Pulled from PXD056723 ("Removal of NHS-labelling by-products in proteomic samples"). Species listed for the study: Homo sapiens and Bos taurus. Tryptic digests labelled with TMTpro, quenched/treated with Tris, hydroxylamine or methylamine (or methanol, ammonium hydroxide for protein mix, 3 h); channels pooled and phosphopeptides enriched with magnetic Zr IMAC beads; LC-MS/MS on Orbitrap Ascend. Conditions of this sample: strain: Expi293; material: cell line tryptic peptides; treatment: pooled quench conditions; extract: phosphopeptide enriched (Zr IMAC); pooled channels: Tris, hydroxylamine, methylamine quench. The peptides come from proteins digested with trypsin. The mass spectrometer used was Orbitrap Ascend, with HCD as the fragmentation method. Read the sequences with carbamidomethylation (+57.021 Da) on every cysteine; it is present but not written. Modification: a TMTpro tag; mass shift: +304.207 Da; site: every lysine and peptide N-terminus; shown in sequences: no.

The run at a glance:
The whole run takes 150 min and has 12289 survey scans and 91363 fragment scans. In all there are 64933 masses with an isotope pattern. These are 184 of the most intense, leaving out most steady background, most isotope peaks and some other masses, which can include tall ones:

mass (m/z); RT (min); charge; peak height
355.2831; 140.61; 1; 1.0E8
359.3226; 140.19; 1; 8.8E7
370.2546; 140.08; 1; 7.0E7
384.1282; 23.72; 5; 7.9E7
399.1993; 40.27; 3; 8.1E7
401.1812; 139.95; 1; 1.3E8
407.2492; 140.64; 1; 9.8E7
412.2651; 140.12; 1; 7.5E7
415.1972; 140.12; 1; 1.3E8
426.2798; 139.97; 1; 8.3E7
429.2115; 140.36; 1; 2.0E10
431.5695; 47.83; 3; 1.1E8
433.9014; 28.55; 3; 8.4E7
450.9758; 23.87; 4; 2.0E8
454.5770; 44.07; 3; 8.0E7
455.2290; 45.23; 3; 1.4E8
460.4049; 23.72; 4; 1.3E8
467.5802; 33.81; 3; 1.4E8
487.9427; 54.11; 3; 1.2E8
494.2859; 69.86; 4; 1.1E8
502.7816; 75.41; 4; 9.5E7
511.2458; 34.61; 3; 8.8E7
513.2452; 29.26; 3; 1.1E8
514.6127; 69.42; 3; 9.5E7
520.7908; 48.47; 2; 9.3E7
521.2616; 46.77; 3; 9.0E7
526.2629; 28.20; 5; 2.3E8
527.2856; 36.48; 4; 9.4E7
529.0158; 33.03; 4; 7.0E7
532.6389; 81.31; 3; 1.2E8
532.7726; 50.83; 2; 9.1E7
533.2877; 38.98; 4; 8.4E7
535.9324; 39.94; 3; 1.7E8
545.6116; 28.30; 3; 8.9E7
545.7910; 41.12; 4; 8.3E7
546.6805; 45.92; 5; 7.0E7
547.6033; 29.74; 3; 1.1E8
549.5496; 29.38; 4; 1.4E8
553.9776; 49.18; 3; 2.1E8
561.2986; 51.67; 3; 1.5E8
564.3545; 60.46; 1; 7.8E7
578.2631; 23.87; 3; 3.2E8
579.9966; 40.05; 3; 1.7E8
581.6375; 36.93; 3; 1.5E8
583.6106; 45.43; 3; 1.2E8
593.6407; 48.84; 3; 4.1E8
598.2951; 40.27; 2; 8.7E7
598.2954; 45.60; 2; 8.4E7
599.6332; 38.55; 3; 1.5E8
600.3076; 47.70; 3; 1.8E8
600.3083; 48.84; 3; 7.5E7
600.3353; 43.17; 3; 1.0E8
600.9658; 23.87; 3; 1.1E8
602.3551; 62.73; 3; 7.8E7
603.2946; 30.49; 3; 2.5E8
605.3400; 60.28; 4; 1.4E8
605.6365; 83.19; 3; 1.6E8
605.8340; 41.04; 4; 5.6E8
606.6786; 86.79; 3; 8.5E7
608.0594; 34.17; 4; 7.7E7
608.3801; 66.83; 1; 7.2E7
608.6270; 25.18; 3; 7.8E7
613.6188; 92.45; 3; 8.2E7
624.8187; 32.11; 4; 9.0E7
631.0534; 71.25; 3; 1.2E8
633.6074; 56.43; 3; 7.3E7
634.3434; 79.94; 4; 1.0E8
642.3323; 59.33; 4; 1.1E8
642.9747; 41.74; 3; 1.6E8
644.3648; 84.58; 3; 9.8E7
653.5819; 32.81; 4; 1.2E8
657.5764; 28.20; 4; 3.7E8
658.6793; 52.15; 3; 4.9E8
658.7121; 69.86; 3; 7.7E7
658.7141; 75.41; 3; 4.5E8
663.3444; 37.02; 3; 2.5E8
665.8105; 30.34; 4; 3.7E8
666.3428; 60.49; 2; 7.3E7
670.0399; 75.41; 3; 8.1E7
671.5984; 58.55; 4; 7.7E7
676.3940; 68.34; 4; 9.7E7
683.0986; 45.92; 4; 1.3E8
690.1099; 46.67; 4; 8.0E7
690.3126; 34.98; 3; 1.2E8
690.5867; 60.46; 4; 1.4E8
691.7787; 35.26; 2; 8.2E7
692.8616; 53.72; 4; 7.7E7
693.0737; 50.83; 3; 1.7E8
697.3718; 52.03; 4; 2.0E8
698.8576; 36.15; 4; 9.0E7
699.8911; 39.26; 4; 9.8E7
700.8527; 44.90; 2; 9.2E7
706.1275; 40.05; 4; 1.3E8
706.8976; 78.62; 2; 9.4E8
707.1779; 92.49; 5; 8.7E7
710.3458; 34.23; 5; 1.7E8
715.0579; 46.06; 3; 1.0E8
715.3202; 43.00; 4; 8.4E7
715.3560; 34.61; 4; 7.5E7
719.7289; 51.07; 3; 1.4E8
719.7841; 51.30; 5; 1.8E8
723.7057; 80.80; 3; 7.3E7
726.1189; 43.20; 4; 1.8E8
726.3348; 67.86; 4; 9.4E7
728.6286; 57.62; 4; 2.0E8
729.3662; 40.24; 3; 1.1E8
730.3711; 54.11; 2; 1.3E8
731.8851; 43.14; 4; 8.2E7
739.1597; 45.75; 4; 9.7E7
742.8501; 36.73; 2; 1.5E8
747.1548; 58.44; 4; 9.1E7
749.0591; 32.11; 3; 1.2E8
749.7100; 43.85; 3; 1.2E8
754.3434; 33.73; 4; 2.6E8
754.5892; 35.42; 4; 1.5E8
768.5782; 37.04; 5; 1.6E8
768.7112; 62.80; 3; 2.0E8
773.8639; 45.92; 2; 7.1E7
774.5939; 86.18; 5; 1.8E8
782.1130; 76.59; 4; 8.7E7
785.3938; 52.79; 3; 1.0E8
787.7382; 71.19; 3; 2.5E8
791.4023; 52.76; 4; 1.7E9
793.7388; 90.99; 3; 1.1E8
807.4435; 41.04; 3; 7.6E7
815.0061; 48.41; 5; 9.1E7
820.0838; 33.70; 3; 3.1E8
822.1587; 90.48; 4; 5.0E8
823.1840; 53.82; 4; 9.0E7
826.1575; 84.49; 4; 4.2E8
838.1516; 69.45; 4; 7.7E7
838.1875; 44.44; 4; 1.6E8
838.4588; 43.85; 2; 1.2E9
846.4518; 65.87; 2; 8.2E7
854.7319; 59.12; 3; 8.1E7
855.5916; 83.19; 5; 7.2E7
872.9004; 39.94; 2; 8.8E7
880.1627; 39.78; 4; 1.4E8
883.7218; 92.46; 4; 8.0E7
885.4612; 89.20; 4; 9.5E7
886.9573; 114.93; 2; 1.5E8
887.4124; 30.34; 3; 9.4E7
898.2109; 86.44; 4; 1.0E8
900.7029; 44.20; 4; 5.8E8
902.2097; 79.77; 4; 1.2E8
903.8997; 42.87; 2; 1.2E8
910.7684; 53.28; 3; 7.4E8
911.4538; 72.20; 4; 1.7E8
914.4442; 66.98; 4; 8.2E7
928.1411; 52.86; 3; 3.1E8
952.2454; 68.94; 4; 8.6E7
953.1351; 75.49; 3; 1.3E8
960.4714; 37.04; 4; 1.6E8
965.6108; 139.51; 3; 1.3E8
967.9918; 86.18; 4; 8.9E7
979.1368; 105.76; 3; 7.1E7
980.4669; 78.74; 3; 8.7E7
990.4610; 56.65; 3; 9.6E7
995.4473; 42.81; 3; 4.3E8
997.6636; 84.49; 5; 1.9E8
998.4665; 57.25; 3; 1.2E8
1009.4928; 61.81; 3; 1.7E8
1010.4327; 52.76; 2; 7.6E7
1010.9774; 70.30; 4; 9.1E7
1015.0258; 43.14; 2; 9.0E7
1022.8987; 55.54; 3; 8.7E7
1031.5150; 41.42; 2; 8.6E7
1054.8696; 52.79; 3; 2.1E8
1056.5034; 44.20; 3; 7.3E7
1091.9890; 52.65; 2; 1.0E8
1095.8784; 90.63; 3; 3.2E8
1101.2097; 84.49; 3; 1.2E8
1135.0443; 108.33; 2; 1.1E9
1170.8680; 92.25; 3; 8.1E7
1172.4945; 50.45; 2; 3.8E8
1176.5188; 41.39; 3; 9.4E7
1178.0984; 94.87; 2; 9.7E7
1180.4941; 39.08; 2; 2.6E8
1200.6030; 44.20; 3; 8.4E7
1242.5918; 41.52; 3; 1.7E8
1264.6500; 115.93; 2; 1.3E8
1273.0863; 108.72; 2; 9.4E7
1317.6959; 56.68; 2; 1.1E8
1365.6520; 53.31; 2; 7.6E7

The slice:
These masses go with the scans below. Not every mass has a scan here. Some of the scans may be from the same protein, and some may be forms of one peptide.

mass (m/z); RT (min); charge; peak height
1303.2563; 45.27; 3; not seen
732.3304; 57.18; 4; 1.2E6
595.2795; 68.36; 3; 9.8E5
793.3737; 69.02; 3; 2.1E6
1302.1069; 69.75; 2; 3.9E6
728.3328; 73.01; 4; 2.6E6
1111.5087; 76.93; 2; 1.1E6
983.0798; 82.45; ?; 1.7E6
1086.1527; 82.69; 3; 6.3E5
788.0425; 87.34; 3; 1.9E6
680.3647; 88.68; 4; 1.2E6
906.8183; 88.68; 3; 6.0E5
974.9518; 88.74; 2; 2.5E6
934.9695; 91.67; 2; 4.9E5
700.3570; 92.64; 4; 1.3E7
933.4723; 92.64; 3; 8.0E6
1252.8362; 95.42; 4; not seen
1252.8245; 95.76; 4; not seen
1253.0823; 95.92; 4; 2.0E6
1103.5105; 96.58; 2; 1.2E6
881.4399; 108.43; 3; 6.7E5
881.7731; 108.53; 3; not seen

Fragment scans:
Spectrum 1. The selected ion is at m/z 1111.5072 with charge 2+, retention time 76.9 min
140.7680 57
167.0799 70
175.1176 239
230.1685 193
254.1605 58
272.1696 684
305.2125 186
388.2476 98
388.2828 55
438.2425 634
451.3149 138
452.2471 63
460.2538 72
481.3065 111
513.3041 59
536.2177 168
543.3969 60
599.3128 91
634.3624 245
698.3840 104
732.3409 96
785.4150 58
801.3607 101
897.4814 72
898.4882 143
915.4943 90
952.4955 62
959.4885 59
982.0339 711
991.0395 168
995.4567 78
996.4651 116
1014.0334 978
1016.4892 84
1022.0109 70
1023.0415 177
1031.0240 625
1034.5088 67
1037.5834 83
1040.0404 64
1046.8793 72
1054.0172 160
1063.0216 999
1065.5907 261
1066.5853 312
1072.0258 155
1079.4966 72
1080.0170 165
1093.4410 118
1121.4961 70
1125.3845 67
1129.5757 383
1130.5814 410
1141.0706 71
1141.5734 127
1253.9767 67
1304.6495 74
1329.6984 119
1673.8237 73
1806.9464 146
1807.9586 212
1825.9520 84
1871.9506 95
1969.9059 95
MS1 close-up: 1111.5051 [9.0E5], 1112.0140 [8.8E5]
Assignment: M(ox)FVSSSGLPPS(ph)PVPS(ph)PR (prob. 99%)
From: PABIR family member 2 (PABIR2, Q7Z309)
Identified fragments:
y1	175.1176
y2-H2O	254.1605
y2	272.1696
tag ion	305.2125
y4-H3PO4	438.2425
b1	452.2471
y4	536.2177
b2	599.3128
y6-H3PO4	634.3624
b3	698.3840
y6	732.3409
b4	785.4150
y7-H3PO4	801.3607
b7-CH4SO	952.4955
b6	959.4885
y9-H3PO4	995.4567
b7	1016.4892
y9	1093.4410
b8	1129.5757
b8 M+1	1130.5814

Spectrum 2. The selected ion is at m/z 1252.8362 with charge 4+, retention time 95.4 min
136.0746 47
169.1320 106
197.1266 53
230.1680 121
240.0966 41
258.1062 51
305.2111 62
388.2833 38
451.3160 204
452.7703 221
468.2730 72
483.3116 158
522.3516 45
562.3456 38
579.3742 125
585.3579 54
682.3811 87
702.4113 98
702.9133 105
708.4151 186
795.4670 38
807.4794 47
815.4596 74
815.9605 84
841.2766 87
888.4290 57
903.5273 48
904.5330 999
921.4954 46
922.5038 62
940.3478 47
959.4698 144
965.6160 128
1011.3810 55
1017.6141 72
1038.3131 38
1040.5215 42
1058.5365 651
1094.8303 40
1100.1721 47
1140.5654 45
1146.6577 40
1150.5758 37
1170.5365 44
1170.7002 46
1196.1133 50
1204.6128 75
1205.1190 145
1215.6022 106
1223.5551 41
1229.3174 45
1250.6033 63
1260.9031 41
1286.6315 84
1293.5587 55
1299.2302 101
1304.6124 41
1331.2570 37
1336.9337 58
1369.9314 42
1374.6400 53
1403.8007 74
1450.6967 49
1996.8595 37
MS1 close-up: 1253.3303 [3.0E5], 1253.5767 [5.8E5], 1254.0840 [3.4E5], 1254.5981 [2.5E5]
Assignment: LKNGFPHPEPDCNPSEAASEES(ph)NS(ph)EIEQEIPVEQK (prob. 10%) / LKNGFPHPEPDCNPSEAAS(ph)EES(ph)NSEIEQEIPVEQK (prob. 10%) / LKNGFPHPEPDCNPSEAAS(ph)EESNS(ph)EIEQEIPVEQK (prob. 10%) / LKNGFPHPEPDCNPS(ph)EAAS(ph)EESNSEIEQEIPVEQK (prob. 10%) / another sequence or form (prob. 60%)
Localization is not certain.
From: Nucleolar RNA helicase 2 (DDX21, Q9NR30), if the peptide is right
Identified fragments, assuming the first:
tag ion	305.2111
y1	451.3160
y5^2	452.7703
y2-NH3	562.3456
y2	579.3742
y3	708.4151
y4	807.4794
y5	904.5330
y6	1017.6141
y7	1146.6577

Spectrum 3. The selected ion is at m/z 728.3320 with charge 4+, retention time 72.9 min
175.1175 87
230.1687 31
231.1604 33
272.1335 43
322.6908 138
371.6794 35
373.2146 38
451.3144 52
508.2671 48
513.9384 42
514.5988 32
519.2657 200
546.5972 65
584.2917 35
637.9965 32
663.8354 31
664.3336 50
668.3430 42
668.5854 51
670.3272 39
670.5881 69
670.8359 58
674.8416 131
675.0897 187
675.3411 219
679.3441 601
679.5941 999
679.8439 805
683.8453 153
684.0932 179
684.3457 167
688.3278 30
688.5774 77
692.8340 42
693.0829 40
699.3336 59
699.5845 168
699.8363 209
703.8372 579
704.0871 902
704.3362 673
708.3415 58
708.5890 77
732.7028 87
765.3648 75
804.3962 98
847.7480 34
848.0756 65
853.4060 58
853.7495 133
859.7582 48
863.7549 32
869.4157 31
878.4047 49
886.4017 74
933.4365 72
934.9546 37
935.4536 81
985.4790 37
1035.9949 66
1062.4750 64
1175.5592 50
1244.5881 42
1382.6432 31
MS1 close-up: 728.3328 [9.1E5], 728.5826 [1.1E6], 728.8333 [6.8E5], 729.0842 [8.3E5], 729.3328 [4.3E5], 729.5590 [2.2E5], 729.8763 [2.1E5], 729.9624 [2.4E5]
Assignment: RNS(ph)TTIMSRHS(ph)LEEGLDMVNR (prob. 75%) / RNS(ph)TTIMS(ph)RHSLEEGLDMVNR (prob. 20%)
Localization is not certain.
From: PABIR family member 2 (PABIR2, Q7Z309)
Identified fragments, assuming the first:
y1	175.1175
b1^2	231.1604
y2-NH3	272.1335
b3-H3PO4^2	322.6908
b3^2	371.6794
b4-H3PO4^2	373.2146
y4	519.2657
parent-H3PO4^4	703.8372
parent-H3PO4^4 M+1	704.0871
parent-H3PO4^4 M+2	704.3362
y7	804.3962
y15-H3PO4^2	878.4047
y8	933.4365
y16-H3PO4^2	934.9546
y16-H3PO4^2 M+1	935.4536
y17-H3PO4^2	985.4790
y18-H3PO4^2	1035.9949
y9	1062.4750
y10	1175.5592
y11-H3PO4	1244.5881

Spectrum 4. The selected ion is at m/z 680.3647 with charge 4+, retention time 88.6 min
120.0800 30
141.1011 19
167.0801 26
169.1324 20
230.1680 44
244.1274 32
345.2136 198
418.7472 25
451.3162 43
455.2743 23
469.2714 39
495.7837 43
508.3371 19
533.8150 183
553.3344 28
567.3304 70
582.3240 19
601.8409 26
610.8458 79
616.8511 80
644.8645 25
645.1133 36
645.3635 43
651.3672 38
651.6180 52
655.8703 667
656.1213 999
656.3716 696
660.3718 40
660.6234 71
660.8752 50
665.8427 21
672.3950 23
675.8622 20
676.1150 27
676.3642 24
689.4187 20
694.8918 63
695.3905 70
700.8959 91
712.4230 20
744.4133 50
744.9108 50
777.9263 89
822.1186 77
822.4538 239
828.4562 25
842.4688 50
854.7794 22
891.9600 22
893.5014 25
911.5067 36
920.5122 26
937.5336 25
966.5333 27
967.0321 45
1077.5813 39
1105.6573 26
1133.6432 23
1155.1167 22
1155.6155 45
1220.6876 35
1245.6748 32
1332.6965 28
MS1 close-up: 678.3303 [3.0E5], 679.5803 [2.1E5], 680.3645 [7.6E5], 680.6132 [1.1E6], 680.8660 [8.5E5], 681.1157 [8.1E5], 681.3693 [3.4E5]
Assignment: RIDFTPVSPAPS(ph)PTRGFGK (prob. 99%)
From: PABIR family member 2 (PABIR2, Q7Z309)
Identified fragments:
immonium F	120.0800
b3^2	345.2136
b4^2	418.7472
y1	451.3162
b5^2	469.2714
y2	508.3371
y7^2	533.8150
b7^2	567.3304
b8-H2O^2	601.8409
b8^2	610.8458
y9-H3PO4^2	616.8511
parent-H3PO4^4	655.8703
parent-H3PO4^4 M+1	656.1213
parent-H3PO4^4 M+2	656.3716
y9^2	665.8427
b3-NH3	672.3950
parent-H2O^4	675.8622
parent-NH3^4	676.1150
parent-NH3^4 M+1	676.3642
b3	689.4187
b10^2	694.8918
b10^2 M+1	695.3905
y11-H3PO4^2	700.8959
y4	712.4230
y12-H3PO4^2	744.4133
y12-H3PO4^2 M+1	744.9108
b12-H3PO4^2	777.9263
y14-H3PO4^2	842.4688
b5-NH3	920.5122
b5	937.5336
y16-H3PO4^2	966.5333
y16-H3PO4^2 M+1	967.0321
a7	1105.6573
b7	1133.6432
b8	1220.6876

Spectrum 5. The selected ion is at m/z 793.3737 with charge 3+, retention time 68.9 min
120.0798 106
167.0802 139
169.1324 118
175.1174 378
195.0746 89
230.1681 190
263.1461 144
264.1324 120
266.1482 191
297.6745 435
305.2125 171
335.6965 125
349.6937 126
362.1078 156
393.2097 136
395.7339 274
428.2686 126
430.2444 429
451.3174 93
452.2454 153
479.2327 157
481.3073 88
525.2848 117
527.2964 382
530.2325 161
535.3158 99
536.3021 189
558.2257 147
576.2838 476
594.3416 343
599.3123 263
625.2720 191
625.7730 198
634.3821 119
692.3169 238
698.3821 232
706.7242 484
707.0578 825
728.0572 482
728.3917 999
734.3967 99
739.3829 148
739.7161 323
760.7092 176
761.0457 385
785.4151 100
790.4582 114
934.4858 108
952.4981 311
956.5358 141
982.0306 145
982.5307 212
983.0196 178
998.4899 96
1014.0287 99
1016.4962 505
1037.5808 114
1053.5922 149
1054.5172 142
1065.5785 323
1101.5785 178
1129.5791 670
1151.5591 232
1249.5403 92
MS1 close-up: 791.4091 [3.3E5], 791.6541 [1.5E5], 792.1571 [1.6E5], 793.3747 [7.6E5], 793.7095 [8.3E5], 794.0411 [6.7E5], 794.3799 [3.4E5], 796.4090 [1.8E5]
Compared with scan 1, the neutral mass is about 156.10 Da heavier. The peaks in common include scan 1's b1, b2, b3, b4, b7, b8 and y1. Moved by the same mass: that scan's y2 to 428.2686 (y3 here), y4 to 692.3169 (y5 here), y9 to 1249.5403 (y10 here).
Assignment: M(ox)FVSSSGLPPS(ph)PVPS(ph)PRR (prob. 99%)
From: PABIR family member 2 (PABIR2, Q7Z309)
Identified fragments:
immonium F	120.0798
y1	175.1174
y5-H3PO4^2	297.6745
tag ion	305.2125
internal PPS(ph)	362.1078
y7-H3PO4^2	395.7339
y3	428.2686
b1	452.2454
y8-H3PO4^2	479.2327
b2-CH4SO	535.3158
internal PPS(ph)PV	558.2257
y10-H3PO4^2	576.2838
y5-H3PO4	594.3416
b2	599.3123
y10^2	625.2720
y10^2 M+1	625.7730
b3-CH4SO	634.3821
y5	692.3169
b3	698.3821
parent-H3PO4^3	760.7092
parent-H3PO4^3 M+1	761.0457
b4	785.4151
y7-H3PO4	790.4582
b7-CH4SO	952.4981
b7-H2O	998.4899
b7	1016.4962
y9-H3PO4	1054.5172
b8-CH4SO	1065.5785
a8	1101.5785
b8	1129.5791
y10-H3PO4	1151.5591
y10	1249.5403

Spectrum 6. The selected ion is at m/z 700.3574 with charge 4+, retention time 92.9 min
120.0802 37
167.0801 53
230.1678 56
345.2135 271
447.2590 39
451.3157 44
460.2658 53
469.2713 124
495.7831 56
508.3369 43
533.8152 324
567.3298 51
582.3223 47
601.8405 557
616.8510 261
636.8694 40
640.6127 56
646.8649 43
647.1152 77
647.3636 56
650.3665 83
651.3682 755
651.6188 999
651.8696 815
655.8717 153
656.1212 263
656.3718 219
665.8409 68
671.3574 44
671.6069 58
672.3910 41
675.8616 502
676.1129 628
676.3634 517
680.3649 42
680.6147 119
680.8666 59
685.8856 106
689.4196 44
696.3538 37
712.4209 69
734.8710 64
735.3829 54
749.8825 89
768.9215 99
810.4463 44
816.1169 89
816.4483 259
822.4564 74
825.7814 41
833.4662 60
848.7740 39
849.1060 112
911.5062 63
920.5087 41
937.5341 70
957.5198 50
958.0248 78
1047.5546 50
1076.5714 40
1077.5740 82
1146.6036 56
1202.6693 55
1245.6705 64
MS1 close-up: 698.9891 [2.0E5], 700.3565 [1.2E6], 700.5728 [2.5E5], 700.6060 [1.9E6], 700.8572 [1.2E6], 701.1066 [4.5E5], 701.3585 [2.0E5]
Relative to scan 4, the neutral mass is about 79.97 Da heavier. Recurring here: scan 4's b5, b5^2, b7^2, y1, y2, y4, y7^2 and y9^2. Moved by the same mass, divided by the ion's charge: scan 4's b10^2 to 734.8710.
Assignment: RIDFTPVS(ph)PAPS(ph)PTRGFGK (prob. 95%)
From: PABIR family member 2 (PABIR2, Q7Z309)
Identified fragments:
immonium F	120.0802
b3^2	345.2135
y1	451.3157
b5-H2O^2	460.2658
b5^2	469.2713
y2	508.3369
y7^2	533.8152
b7^2	567.3298
b8-H3PO4^2	601.8405
y9-H3PO4^2	616.8510
b9-H3PO4^2	650.3665
y9^2	665.8409
b3-NH3	672.3910
parent-H3PO4^4	675.8616
parent-H3PO4^4 M+1	676.1129
parent-H3PO4^4 M+2	676.3634
b10-H3PO4^2	685.8856
b3	689.4196
y4	712.4209
b10^2	734.8710
y11^2	749.8825
b5-NH3	920.5087
b5	937.5341
b8-H3PO4	1202.6693

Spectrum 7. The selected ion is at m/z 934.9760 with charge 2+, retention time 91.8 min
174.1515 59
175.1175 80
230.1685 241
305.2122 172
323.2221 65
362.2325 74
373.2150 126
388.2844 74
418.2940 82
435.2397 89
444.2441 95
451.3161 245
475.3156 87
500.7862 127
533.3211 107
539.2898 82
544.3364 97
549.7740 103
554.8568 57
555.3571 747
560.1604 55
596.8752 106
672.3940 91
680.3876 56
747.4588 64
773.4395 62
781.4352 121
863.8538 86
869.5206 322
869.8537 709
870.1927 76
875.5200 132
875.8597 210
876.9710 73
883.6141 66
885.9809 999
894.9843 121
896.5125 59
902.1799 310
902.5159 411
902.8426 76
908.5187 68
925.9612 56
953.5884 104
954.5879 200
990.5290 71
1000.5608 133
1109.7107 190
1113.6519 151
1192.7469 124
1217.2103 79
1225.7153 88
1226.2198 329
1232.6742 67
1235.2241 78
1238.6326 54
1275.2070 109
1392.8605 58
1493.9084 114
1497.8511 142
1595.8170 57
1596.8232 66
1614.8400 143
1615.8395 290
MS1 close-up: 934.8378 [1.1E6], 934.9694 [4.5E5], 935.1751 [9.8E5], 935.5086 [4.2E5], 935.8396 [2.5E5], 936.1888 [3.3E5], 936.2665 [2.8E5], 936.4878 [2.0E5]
Assignment: IDFTPVSPAPS(ph)PTR (prob. 95%)
From: PABIR family member 2 (PABIR2, Q7Z309)
Identified fragments:
y1	175.1175
tag ion	305.2122
y3	373.2150
b1	418.2940
b2	533.3211
y5-H3PO4	539.2898
b3	680.3876
b4	781.4352
parent-H3PO4^2	885.9809
parent-H2O^2	925.9612
y10-H3PO4	990.5290
b9	1232.6742
y12-H3PO4	1238.6326

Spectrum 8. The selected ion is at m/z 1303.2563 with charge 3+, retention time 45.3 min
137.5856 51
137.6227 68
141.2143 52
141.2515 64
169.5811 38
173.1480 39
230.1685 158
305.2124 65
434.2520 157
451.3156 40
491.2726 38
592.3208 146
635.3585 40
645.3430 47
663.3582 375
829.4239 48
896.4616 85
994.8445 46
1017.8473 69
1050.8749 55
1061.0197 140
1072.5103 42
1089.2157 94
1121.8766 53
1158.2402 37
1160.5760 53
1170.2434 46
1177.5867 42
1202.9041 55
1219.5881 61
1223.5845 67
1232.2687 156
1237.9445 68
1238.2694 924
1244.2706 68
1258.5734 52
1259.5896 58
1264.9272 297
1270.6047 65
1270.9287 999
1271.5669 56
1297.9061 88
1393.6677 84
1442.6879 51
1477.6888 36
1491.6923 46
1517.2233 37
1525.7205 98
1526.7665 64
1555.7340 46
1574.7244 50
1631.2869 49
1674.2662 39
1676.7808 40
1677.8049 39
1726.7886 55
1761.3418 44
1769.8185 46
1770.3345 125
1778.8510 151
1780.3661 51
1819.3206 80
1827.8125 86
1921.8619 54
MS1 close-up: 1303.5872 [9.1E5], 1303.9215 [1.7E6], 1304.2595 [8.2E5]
Assignment: unknown

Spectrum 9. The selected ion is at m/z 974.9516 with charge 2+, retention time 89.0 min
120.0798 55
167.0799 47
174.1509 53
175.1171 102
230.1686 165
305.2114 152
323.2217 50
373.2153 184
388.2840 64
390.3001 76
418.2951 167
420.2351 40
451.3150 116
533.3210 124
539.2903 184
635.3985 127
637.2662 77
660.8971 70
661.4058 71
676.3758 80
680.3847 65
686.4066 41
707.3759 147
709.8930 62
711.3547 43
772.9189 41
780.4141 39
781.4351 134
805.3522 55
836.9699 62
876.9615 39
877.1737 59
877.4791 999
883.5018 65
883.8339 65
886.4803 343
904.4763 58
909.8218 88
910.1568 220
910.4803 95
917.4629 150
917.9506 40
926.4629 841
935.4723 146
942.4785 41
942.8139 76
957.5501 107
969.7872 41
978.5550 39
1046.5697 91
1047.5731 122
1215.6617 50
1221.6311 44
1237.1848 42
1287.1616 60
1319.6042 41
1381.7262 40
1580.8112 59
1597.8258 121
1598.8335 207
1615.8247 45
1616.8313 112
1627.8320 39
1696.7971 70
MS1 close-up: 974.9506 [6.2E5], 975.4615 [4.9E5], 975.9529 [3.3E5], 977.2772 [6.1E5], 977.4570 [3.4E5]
Relative to scan 7, the neutral mass is about 79.95 Da heavier. Recurring here: that scan's b1, b2, b3, b4, y1 and y3.
Assignment: IDFTPVS(ph)PAPS(ph)PTR (prob. 98%)
From: PABIR family member 2 (PABIR2, Q7Z309)
Identified fragments:
immonium F	120.0798
y1	175.1171
tag ion	305.2114
y3	373.2153
a1	390.3001
b1	418.2951
b2	533.3210
y5-H3PO4	539.2903
y5	637.2662
b3	680.3847
y7-H3PO4	707.3759
b4	781.4351
y7	805.3522
b7-H3PO4	1046.5697

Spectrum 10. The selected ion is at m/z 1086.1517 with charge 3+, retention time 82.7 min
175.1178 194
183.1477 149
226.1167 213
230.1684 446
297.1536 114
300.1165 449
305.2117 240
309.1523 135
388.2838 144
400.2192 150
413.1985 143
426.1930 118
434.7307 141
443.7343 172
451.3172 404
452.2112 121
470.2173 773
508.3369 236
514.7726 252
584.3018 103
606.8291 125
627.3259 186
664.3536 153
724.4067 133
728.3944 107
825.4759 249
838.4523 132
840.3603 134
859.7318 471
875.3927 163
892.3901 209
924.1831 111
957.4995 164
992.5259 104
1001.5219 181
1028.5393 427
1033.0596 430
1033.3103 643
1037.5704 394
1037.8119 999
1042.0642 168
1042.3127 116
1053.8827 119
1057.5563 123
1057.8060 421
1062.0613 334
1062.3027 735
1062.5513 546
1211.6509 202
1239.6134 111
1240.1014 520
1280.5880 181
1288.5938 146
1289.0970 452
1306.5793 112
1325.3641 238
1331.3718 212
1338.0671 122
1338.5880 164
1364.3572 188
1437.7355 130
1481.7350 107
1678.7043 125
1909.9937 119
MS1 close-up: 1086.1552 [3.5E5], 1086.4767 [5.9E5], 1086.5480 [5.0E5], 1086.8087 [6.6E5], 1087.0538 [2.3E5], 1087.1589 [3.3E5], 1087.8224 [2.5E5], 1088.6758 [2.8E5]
Assignment: QSHAASAAPQASSPPDYTM(ox)AWAEY(ph)YR (prob. 25%) / QSHAASAAPQASS(ph)PPDYTM(ox)AWAEYYR (prob. 25%) / QSHAASAAPQASSPPDYTM(ox)AWAEYY(ph)R (prob. 20%) / QSHAASAAPQASSPPDY(ph)TM(ox)AWAEYYR (prob. 15%) / another sequence or form (prob. 15%)
Localization is not certain.
From: Far upstream element-binding protein 3 (FUBP3, Q96I24)
Identified fragments, assuming the first:
y1	175.1178
tag ion	305.2117
b5^2	400.2192
b6-H2O^2	434.7307
b6^2	443.7343
b8^2	514.7726
b10^2	627.3259
b4	728.3944
b7	957.4995
b8	1028.5393

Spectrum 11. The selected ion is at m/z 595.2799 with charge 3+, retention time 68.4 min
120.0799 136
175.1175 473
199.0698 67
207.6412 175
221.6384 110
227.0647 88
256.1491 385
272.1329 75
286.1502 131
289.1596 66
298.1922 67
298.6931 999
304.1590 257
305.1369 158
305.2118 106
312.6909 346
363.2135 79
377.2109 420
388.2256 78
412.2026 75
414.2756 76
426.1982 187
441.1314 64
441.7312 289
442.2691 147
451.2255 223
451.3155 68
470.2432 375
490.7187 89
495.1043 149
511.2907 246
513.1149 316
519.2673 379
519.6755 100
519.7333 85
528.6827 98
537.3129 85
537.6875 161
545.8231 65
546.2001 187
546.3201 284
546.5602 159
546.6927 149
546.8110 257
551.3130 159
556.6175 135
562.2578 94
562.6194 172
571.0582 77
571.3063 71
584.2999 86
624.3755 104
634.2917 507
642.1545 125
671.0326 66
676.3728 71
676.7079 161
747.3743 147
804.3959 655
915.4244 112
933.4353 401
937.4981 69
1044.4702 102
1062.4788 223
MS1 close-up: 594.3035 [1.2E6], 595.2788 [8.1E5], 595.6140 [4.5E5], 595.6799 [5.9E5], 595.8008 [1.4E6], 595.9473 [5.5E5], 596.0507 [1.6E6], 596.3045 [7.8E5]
Assignment: HS(ph)LEEGLDMVNR (prob. 99%)
From: PABIR family member 2 (PABIR2, Q7Z309)
Identified fragments:
y1	175.1175
b1^2	221.6384
b2-H3PO4^2	256.1491
y2-NH3	272.1329
y2	289.1596
b2^2	305.1369
tag ion	305.2118
b3-H3PO4^2	312.6909
b4-H3PO4^2	377.2109
y3	388.2256
a1	414.2756
b4^2	426.1982
b5-H3PO4^2	441.7312
b1	442.2691
b6-H3PO4^2	470.2432
b5^2	490.7187
b2-H3PO4	511.2907
y4	519.2673
parent-H3PO4^3	562.6194
b8-H3PO4^2	584.2999
b3-H3PO4	624.3755
y5	634.2917
y6	747.3743
y7	804.3959
y8-H2O	915.4244
y8	933.4353
y9-H2O	1044.4702
y9	1062.4788

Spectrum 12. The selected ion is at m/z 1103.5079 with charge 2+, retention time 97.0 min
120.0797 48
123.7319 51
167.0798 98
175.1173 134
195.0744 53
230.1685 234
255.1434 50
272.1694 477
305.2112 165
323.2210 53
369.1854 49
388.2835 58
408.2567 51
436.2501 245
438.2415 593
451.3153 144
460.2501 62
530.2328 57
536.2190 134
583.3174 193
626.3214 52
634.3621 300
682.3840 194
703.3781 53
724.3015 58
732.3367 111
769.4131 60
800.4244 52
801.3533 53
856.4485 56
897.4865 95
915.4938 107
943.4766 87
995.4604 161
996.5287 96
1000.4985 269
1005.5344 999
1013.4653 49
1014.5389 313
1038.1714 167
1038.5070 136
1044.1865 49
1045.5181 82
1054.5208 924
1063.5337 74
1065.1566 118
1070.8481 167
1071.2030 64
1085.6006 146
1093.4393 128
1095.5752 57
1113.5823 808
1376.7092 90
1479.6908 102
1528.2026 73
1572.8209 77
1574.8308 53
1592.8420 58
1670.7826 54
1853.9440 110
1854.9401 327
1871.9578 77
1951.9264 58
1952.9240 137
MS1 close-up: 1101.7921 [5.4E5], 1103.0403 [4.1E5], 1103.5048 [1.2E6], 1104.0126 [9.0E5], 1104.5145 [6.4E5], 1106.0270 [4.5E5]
Against scan 1, the neutral mass is about 16.00 Da lighter. Shared peaks include scan 1's y1, y2, y4, y6 and y9. Shifted by that mass: that scan's b1 to 436.2501, b2 to 583.3174, b3 to 682.3840, b4 to 769.4131, b6 to 943.4766.
Assignment: MFVSSSGLPPS(ph)PVPS(ph)PR (prob. 99%)
From: PABIR family member 2 (PABIR2, Q7Z309)
Identified fragments:
immonium F	120.0797
y1	175.1173
y2-NH3	255.1434
y2	272.1694
tag ion	305.2112
a1	408.2567
b1	436.2501
y4-H3PO4	438.2415
y4	536.2190
b2	583.3174
y6-H3PO4	634.3621
b3	682.3840
y6	732.3367
b4	769.4131
y7-H3PO4	801.3533
b5	856.4485
b6	943.4766
y9-H3PO4	995.4604
b7	1000.4985
parent-H3PO4^2	1054.5208
y9	1093.4393
b8-H2O	1095.5752
b8	1113.5823
b11-H3PO4	1376.7092
b13-H3PO4	1572.8209

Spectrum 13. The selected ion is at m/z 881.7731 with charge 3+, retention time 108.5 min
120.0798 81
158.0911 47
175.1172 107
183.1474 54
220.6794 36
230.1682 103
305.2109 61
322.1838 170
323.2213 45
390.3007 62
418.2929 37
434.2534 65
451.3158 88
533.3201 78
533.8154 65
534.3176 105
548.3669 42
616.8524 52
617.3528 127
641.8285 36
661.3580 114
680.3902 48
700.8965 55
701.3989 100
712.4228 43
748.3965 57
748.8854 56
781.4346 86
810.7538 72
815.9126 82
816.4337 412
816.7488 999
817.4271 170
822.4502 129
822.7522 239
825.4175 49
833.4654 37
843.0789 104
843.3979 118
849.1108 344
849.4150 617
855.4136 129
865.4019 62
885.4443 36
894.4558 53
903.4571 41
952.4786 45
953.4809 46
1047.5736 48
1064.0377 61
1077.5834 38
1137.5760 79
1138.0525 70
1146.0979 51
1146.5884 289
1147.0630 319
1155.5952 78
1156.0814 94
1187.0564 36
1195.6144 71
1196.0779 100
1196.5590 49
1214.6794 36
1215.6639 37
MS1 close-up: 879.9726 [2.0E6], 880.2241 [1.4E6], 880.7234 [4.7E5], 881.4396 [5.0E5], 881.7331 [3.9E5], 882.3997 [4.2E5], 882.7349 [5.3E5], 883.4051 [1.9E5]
Assignment: IDFTPVS(ph)PAPS(ph)PTRGFGK isolated at M+1 (prob. 45%) / IDFTPVS(ph)PAPSPT(ph)RGFGK isolated at M+1 (prob. 5%) / another sequence or form (prob. 50%)
Localization is not certain.
From: PABIR family member 2 (PABIR2, Q7Z309), if the peptide is right
Identified fragments, assuming the first:
immonium F	120.0798
tag ion	305.2109
a1	390.3007
b1	418.2929
y1	451.3158
b2	533.3201
y7^2	533.8154
y7^2 M+1	534.3176
y9-H3PO4^2	616.8524
y9-H3PO4^2 M+1	617.3528
b3	680.3902
y11-H3PO4^2	700.8965
y11-H3PO4^2 M+1	701.3989
y4	712.4228
b4	781.4346

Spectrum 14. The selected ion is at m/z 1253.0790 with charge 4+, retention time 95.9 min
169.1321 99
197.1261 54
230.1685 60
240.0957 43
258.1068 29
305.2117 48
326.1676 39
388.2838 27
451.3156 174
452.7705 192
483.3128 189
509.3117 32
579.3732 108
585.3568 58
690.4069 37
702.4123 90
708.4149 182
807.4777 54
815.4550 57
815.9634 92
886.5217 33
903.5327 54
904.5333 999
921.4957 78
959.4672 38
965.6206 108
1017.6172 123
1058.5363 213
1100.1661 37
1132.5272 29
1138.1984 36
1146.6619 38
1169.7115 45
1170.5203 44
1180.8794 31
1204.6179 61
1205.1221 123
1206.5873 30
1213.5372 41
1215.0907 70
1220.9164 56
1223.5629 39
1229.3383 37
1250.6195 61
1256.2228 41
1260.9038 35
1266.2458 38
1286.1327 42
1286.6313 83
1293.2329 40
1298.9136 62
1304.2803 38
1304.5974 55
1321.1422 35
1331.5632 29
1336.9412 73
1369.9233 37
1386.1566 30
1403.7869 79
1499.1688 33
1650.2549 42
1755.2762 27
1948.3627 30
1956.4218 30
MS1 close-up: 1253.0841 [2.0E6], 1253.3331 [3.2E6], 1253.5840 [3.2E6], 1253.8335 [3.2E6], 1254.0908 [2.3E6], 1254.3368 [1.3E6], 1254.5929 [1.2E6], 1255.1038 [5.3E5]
Assignment: LKN(deam)GFPHPEPDCNPS(ph)EAASEESNS(ph)EIEQEIPVEQK (prob. 90%)
From: Nucleolar RNA helicase 2 (DDX21, Q9NR30)
Identified fragments:
internal PV-CO	169.1321
internal PV	197.1261
internal EQ-H2O	240.0957
internal EQ	258.1068
tag ion	305.2117
internal PVE	326.1676
y1	451.3156
y5^2	452.7705
b3^2	483.3128
y6^2	509.3117
y2	579.3732
b5^2	585.3568
y3-H2O	690.4069
b7^2	702.4123
y3	708.4149
y4	807.4777
b9^2	815.4550
b9^2 M+1	815.9634
y5-H2O	886.5217
y5	904.5333
b11^2	921.4957
b3	965.6206
y6	1017.6172
b13^2	1058.5363
y7	1146.6619
b5	1169.7115
b29^3	1331.5632

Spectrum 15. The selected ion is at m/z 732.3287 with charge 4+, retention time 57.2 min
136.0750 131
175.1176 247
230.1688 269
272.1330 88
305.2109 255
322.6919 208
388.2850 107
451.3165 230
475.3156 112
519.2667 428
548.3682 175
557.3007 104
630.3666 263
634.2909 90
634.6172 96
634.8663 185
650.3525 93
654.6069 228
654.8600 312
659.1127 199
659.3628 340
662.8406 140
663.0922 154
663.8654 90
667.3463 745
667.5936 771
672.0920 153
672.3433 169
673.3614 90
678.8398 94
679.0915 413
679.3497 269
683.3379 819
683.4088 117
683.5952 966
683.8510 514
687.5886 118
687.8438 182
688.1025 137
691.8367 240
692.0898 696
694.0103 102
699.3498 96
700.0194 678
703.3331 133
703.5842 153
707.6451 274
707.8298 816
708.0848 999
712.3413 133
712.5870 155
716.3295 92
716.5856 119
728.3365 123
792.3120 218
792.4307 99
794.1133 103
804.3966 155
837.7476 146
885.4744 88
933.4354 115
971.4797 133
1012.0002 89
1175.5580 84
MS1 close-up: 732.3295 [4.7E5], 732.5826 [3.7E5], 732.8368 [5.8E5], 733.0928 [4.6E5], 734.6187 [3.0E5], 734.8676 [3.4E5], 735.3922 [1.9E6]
Assignment: RNS(ph)TTIM(ox)SRHS(ph)LEEGLDMVNR (prob. 40%) / RNS(ph)TTIM(ox)S(ph)RHSLEEGLDMVNR (prob. 25%) / RNS(ph)T(ph)TIM(ox)SRHSLEEGLDMVNR (prob. 10%) / RNS(ph)TT(ph)IM(ox)SRHSLEEGLDMVNR (prob. 10%) / another sequence or form (prob. 15%)
Localization is not certain.
From: PABIR family member 2 (PABIR2, Q7Z309), if the peptide is right
Identified fragments, assuming the first:
y1	175.1176
y2-NH3	272.1330
tag ion	305.2109
b3-H3PO4^2	322.6919
y4	519.2667
y5	634.2909
parent-H3PO4^4	707.8298
parent-H3PO4^4 M+1	708.0848
parent-CH4SO^4	716.3295
parent-CH4SO^4 M+1	716.5856
y7	804.3966
y8	933.4354
y10	1175.5580

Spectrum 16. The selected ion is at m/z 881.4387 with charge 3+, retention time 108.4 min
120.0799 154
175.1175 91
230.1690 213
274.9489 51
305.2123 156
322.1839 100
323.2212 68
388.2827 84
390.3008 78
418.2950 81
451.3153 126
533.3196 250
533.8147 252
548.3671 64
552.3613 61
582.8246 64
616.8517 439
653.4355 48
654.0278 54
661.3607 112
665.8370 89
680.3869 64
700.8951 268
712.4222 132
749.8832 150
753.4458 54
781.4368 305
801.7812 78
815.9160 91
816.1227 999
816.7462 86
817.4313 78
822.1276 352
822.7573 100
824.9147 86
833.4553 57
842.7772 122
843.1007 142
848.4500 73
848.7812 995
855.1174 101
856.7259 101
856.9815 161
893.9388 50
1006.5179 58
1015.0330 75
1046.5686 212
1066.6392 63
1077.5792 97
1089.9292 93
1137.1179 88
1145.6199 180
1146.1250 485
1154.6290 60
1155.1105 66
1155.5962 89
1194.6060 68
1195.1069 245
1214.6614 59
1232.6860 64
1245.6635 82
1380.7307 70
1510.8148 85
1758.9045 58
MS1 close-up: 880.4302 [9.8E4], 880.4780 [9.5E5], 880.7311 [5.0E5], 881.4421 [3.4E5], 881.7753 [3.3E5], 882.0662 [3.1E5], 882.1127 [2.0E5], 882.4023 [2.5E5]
Compared with scan 4, the neutral mass is about 76.14 Da lighter. Recurring here: scan 4's y1, y4, y7^2 and y9^2.
Assignment: IDFTPVS(ph)PAPS(ph)PTRGFGK (prob. 98%)
From: PABIR family member 2 (PABIR2, Q7Z309)
Identified fragments:
immonium F	120.0799
tag ion	305.2123
a1	390.3008
b1	418.2950
y1	451.3153
b2	533.3196
y7^2	533.8147
y9-H3PO4^2	616.8517
y9^2	665.8370
b3	680.3869
y11-H3PO4^2	700.8951
y4	712.4222
y11^2	749.8832
b4	781.4368
parent-H3PO4^3	848.7812
y16-H3PO4^2	1006.5179
b7-H3PO4	1046.5686
b9-H3PO4	1214.6614
y9-H3PO4	1232.6860

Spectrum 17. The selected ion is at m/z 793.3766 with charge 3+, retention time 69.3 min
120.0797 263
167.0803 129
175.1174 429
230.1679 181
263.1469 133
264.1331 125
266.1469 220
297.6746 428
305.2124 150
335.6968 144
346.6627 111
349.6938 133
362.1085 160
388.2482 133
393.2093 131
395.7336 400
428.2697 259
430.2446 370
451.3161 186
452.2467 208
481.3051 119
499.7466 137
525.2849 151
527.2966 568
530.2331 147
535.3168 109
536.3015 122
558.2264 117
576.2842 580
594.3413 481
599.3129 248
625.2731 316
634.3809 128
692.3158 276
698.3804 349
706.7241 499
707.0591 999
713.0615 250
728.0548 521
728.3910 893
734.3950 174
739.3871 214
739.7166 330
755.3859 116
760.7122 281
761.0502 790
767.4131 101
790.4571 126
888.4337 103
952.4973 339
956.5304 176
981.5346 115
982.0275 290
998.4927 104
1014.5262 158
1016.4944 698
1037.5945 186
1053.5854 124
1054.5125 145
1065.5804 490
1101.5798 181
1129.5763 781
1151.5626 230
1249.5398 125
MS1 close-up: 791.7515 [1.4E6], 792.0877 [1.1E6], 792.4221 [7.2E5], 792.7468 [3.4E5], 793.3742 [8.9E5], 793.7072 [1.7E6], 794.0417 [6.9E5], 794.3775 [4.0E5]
The same precursor as scan 5 and at about the same time. The peaks in common include that scan's b3, b7, b8, y1, y3, y5, y10 and y10^2.
Assignment: M(ox)FVSSSGLPPS(ph)PVPS(ph)PRR (prob. 99%)
From: PABIR family member 2 (PABIR2, Q7Z309)
Identified fragments:
immonium F	120.0797
y1	175.1174
y5-H3PO4^2	297.6746
tag ion	305.2124
y5^2	346.6627
internal PPS(ph)	362.1085
y7-H3PO4^2	395.7336
y3	428.2697
b1	452.2467
b2-CH4SO	535.3168
internal PPS(ph)PV	558.2264
y10-H3PO4^2	576.2842
y5-H3PO4	594.3413
b2	599.3129
y10^2	625.2731
b3-CH4SO	634.3809
y5	692.3158
b3	698.3804
parent-H3PO4^3	760.7122
y7-H3PO4	790.4571
y7	888.4337
b7-CH4SO	952.4973
b7-H2O	998.4927
b7	1016.4944
y9-H3PO4	1054.5125
b8-CH4SO	1065.5804
a8	1101.5798
b8	1129.5763
y10-H3PO4	1151.5626
y10	1249.5398

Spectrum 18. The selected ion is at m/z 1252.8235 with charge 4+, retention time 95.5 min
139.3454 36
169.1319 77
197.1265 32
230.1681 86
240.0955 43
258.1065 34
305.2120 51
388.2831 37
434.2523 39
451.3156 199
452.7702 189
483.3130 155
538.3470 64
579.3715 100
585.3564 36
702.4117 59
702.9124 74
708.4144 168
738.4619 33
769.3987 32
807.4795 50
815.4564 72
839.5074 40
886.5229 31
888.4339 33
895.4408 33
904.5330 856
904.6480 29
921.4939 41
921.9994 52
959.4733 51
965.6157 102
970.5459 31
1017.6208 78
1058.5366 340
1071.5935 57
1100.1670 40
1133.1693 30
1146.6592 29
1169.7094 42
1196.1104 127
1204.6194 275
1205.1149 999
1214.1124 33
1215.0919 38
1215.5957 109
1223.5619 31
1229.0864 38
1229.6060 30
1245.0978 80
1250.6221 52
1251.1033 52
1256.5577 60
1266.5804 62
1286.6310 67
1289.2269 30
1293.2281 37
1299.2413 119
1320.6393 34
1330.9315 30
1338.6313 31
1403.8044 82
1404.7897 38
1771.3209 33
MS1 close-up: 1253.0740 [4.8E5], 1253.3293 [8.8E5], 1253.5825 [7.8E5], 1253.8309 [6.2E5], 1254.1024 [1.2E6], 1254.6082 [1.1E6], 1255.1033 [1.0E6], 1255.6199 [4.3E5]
Assignment: LKNGFPHPEPDCNPSEAASEES(ph)NS(ph)EIEQEIPVEQK (prob. 10%) / LKNGFPHPEPDCNPSEAAS(ph)EES(ph)NSEIEQEIPVEQK (prob. 10%) / LKNGFPHPEPDCNPSEAAS(ph)EESNS(ph)EIEQEIPVEQK (prob. 10%) / LKNGFPHPEPDCNPS(ph)EAAS(ph)EESNSEIEQEIPVEQK (prob. 10%) / another sequence or form (prob. 60%)
Localization is not certain.
From: Nucleolar RNA helicase 2 (DDX21, Q9NR30), if the peptide is right
Identified fragments, assuming the first:
tag ion	305.2120
y1	451.3156
y5^2	452.7702
y2	579.3715
y3	708.4144
y4	807.4795
y5-H2O	886.5229
y5	904.5330
y6	1017.6208
y7	1146.6592
b19-NH3^2	1320.6393

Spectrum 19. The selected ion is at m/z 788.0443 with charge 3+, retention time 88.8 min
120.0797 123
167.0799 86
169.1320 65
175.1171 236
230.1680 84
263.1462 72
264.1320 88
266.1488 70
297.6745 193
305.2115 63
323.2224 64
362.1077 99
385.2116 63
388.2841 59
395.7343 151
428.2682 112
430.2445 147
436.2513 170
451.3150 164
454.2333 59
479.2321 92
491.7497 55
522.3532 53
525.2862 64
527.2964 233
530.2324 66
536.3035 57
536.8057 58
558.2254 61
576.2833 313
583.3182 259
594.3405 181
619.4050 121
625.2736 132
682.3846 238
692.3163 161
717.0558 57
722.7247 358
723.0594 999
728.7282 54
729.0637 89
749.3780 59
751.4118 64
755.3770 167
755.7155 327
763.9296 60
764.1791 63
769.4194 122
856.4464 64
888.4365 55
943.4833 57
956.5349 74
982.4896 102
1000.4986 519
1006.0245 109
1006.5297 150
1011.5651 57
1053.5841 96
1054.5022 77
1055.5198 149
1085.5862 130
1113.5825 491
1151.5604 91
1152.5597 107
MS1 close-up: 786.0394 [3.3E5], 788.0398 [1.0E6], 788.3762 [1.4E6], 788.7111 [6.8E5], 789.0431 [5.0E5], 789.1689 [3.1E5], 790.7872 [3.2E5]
Against scan 5, this peptide measures about 15.99 Da lighter. The peaks in common include that scan's y1, y3, y5 and y10^2. Shifted by that mass: scan 5's b1 to 436.2513, b2 to 583.3182, b3 to 682.3846, b4 to 769.4194, b7 to 1000.4986.
Assignment: MFVSSSGLPPS(ph)PVPS(ph)PRR (prob. 99%)
From: PABIR family member 2 (PABIR2, Q7Z309)
Identified fragments:
immonium F	120.0797
y1	175.1171
y5-H3PO4^2	297.6745
tag ion	305.2115
internal PPS(ph)	362.1077
y7-H3PO4^2	395.7343
y3	428.2682
b1	436.2513
y8-H3PO4^2	479.2321
internal PPS(ph)PV	558.2254
y10-H3PO4^2	576.2833
b2	583.3182
y5-H3PO4	594.3405
y10^2	625.2736
b3	682.3846
y5	692.3163
b4-H2O	751.4118
parent-H3PO4^3	755.3770
parent-H3PO4^3 M+1	755.7155
b4	769.4194
b5	856.4464
y7	888.4365
b6	943.4833
b7-H2O	982.4896
b7	1000.4986
y9-H3PO4	1054.5022
a8	1085.5862
b8	1113.5825
y10-H3PO4	1151.5604
y10-H3PO4 M+1	1152.5597

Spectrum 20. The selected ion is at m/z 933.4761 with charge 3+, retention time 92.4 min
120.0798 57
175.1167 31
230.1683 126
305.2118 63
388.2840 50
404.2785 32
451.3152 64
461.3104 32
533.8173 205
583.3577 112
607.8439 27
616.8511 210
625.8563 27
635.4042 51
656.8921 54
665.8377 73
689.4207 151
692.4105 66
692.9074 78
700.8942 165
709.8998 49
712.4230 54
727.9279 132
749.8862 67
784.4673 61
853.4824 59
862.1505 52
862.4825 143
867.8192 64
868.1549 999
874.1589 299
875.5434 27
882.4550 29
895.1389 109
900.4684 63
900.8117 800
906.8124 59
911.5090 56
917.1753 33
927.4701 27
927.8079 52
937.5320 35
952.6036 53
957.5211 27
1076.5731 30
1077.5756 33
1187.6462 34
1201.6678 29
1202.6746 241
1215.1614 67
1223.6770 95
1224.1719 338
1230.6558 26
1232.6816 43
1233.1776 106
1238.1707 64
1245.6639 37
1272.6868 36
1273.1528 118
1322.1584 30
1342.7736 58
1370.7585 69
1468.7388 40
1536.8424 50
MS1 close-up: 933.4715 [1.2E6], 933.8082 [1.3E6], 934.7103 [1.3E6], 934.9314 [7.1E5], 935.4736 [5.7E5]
Same neutral mass as scan 6, in a different charge state. The peaks in common include scan 6's b3, b5, y1, y4, y7^2, y9^2 and y11^2.
Assignment: RIDFTPVS(ph)PAPS(ph)PTRGFGK (prob. 90%)
From: PABIR family member 2 (PABIR2, Q7Z309)
Identified fragments:
immonium F	120.0798
tag ion	305.2118
y1	451.3152
b1	461.3104
y7^2	533.8173
y9-H3PO4^2	616.8511
y9^2	665.8377
b3	689.4207
y11-H3PO4^2	700.8942
y4	712.4230
y11^2	749.8862
y14-H3PO4^2	882.4550
parent-H3PO4^3	900.8117
parent-H2O^3	927.4701
parent-H2O^3 M+1	927.8079
b5	937.5320
b8-H3PO4	1202.6746
b10-H3PO4	1370.7585
b10	1468.7388

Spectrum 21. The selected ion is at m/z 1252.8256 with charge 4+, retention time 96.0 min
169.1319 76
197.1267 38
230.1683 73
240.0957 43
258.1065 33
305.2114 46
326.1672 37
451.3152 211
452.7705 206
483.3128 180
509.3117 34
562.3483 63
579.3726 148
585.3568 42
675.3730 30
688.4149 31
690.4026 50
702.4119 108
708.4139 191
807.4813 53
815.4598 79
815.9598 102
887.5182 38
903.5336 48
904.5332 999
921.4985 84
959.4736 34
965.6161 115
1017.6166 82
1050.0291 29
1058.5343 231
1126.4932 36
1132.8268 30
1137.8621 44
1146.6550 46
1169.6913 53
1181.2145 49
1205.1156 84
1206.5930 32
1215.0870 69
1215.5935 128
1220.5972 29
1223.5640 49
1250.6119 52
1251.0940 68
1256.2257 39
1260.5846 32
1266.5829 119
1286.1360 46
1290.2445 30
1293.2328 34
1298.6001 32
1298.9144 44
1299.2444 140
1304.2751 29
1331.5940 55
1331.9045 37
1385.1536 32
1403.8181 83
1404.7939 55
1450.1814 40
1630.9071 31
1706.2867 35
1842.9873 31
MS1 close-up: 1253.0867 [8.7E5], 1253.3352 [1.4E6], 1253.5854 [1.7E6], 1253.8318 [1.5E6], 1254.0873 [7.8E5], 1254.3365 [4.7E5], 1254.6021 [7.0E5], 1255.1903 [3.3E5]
Assignment: LKNGFPHPEPDCNPSEAASEES(ph)NS(ph)EIEQEIPVEQK (prob. 10%) / LKNGFPHPEPDCNPSEAAS(ph)EES(ph)NSEIEQEIPVEQK (prob. 10%) / LKNGFPHPEPDCNPSEAAS(ph)EESNS(ph)EIEQEIPVEQK (prob. 10%) / LKNGFPHPEPDCNPS(ph)EAAS(ph)EESNSEIEQEIPVEQK (prob. 10%) / another sequence or form (prob. 60%)
Localization is not certain.
From: Nucleolar RNA helicase 2 (DDX21, Q9NR30), if the peptide is right
Identified fragments, assuming the first:
internal PV-CO	169.1319
internal PV	197.1267
internal EQ-H2O	240.0957
internal EQ	258.1065
tag ion	305.2114
internal PVE	326.1672
y1	451.3152
y5^2	452.7705
y6^2	509.3117
y2-NH3	562.3483
y2	579.3726
y3-H2O	690.4026
y3	708.4139
y4	807.4813
y5	904.5332
y6	1017.6166
y7	1146.6550
b20-NH3^2	1385.1536

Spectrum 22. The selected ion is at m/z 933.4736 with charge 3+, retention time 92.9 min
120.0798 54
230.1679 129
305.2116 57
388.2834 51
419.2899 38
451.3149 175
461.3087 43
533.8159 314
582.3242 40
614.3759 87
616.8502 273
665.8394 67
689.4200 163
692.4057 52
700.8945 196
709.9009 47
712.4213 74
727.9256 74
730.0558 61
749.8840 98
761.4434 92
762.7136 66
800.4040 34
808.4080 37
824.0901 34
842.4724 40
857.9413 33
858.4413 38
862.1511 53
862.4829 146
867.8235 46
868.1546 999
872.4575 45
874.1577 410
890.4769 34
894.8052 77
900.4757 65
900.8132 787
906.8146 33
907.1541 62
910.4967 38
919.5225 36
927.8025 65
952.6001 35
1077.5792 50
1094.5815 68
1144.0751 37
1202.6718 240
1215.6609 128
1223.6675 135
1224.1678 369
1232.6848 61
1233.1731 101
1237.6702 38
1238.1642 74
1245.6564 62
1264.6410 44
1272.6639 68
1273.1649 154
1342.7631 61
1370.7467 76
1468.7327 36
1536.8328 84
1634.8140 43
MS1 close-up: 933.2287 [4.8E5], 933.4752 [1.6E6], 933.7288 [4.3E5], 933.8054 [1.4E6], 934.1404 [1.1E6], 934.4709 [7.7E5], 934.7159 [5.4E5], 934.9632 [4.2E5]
The same neutral mass as scan 6, in a different charge state and at about the same time. A modification may sit on another residue here, which would move the fragments between the two sites. Shared peaks include scan 6's b3, y1, y4, y7^2, y9^2 and y11^2.
Assignment: RIDFT(ph)PVSPAPS(ph)PTRGFGK (prob. 70%) / RIDFTPVS(ph)PAPS(ph)PTRGFGK (prob. 15%)
Localization is not certain.
From: PABIR family member 2 (PABIR2, Q7Z309)
Identified fragments, assuming the first:
immonium F	120.0798
tag ion	305.2116
y1	451.3149
b1	461.3087
y7^2	533.8159
y9-H3PO4^2	616.8502
y9^2	665.8394
b3	689.4200
y11-H3PO4^2	700.8945
y4	712.4213
y11^2	749.8840
y14-H3PO4^2	842.4724
parent-H3PO4^3	900.8132
b5-H3PO4	919.5225
parent-NH3^3	927.8025
b8-H3PO4	1202.6718
y9-H3PO4	1232.6848
b10-H3PO4	1370.7467
b10	1468.7327
b12-H3PO4	1634.8140

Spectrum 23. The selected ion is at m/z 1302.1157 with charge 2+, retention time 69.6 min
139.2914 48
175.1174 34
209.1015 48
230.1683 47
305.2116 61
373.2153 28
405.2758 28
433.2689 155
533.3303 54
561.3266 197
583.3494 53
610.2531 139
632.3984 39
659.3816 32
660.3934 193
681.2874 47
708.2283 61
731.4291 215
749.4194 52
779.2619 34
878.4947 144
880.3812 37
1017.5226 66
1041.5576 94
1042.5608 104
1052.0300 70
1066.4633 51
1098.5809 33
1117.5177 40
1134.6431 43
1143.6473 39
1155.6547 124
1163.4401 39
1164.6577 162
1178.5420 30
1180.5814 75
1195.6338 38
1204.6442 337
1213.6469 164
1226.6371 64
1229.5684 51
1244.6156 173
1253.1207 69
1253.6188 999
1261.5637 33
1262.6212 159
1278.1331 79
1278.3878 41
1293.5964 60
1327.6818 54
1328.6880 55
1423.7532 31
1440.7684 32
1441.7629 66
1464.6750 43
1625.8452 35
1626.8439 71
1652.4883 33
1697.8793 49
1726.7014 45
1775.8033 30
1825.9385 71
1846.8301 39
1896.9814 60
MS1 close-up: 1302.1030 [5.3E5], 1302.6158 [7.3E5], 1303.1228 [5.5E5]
Assignment: QQVAFYGQTLGQAQAHS(ph)QEQ (prob. 90%)
From: Far upstream element-binding protein 3 (FUBP3, Q96I24)
Identified fragments:
tag ion	305.2116
a1	405.2758
b1	433.2689
a2	533.3303
b2	561.3266
y5-H3PO4	610.2531
a3	632.3984
b3	660.3934
y6-H3PO4	681.2874
y5	708.2283
b4	731.4291
y6	779.2619
b5	878.4947
y8-H3PO4	880.3812
b6	1041.5576
b6 M+1	1042.5608
b7	1098.5809
y10	1163.4401
y11-H3PO4	1178.5420
b8	1226.6371
parent-H3PO4^2	1253.1207
parent-NH3^2	1293.5964
b9	1327.6818
b9 M+1	1328.6880
b10-NH3	1423.7532
b10	1440.7684
y14-H3PO4	1464.6750
b12	1625.8452

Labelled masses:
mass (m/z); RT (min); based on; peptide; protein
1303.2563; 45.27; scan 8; unknown; -
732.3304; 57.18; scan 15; RNS(ph)TTIM(ox)SRHS(ph)LEEGLDMVNR (only a guess); PABIR2, if the peptide is right
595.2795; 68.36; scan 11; HS(ph)LEEGLDMVNR; PABIR2
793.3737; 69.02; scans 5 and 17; M(ox)FVSSSGLPPS(ph)PVPS(ph)PRR; PABIR2
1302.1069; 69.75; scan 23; QQVAFYGQTLGQAQAHS(ph)QEQ; FUBP3
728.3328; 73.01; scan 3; RNS(ph)TTIMSRHS(ph)LEEGLDMVNR (site uncertain); PABIR2
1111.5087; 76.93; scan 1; M(ox)FVSSSGLPPS(ph)PVPS(ph)PR; PABIR2
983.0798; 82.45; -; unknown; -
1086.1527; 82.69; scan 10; QSHAASAAPQASSPPDYTM(ox)AWAEY(ph)YR (site uncertain); FUBP3
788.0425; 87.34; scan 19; MFVSSSGLPPS(ph)PVPS(ph)PRR; PABIR2
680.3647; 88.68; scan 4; RIDFTPVSPAPS(ph)PTRGFGK; PABIR2
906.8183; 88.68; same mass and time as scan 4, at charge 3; RIDFTPVSPAPS(ph)PTRGFGK; PABIR2
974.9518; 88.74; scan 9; IDFTPVS(ph)PAPS(ph)PTR; PABIR2
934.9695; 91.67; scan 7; IDFTPVSPAPS(ph)PTR; PABIR2
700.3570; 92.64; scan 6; RIDFTPVS(ph)PAPS(ph)PTRGFGK; PABIR2
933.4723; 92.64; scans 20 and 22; RIDFTPVS(ph)PAPS(ph)PTRGFGK; PABIR2
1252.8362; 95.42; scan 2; LKNGFPHPEPDCNPSEAASEES(ph)NS(ph)EIEQEIPVEQK (only a guess); DDX21, if the peptide is right
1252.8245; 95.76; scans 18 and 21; LKNGFPHPEPDCNPSEAASEES(ph)NS(ph)EIEQEIPVEQK (only a guess); DDX21, if the peptide is right
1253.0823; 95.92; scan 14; LKN(deam)GFPHPEPDCNPS(ph)EAASEESNS(ph)EIEQEIPVEQK; DDX21
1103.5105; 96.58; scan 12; MFVSSSGLPPS(ph)PVPS(ph)PR; PABIR2
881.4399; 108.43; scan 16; IDFTPVS(ph)PAPS(ph)PTRGFGK; PABIR2
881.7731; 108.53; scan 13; IDFTPVS(ph)PAPS(ph)PTRGFGK isolated at M+1 (only a guess); PABIR2, if the peptide is right

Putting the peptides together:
- Scans 1, 3, 4, 5, 6, 7, 9, 11, 12, 16, 17, 19, 20 and 22: 7 peptides of PABIR family member 2 (PABIR2, Q7Z309). These scans cover residues 48-68 and 108-144 of its 247 residues. Scans 13 and 15 may belong here too.
- Scans 10 and 23: 2 peptides of Far upstream element-binding protein 3 (FUBP3, Q96I24). These scans cover residues 527-572 of its 572 residues.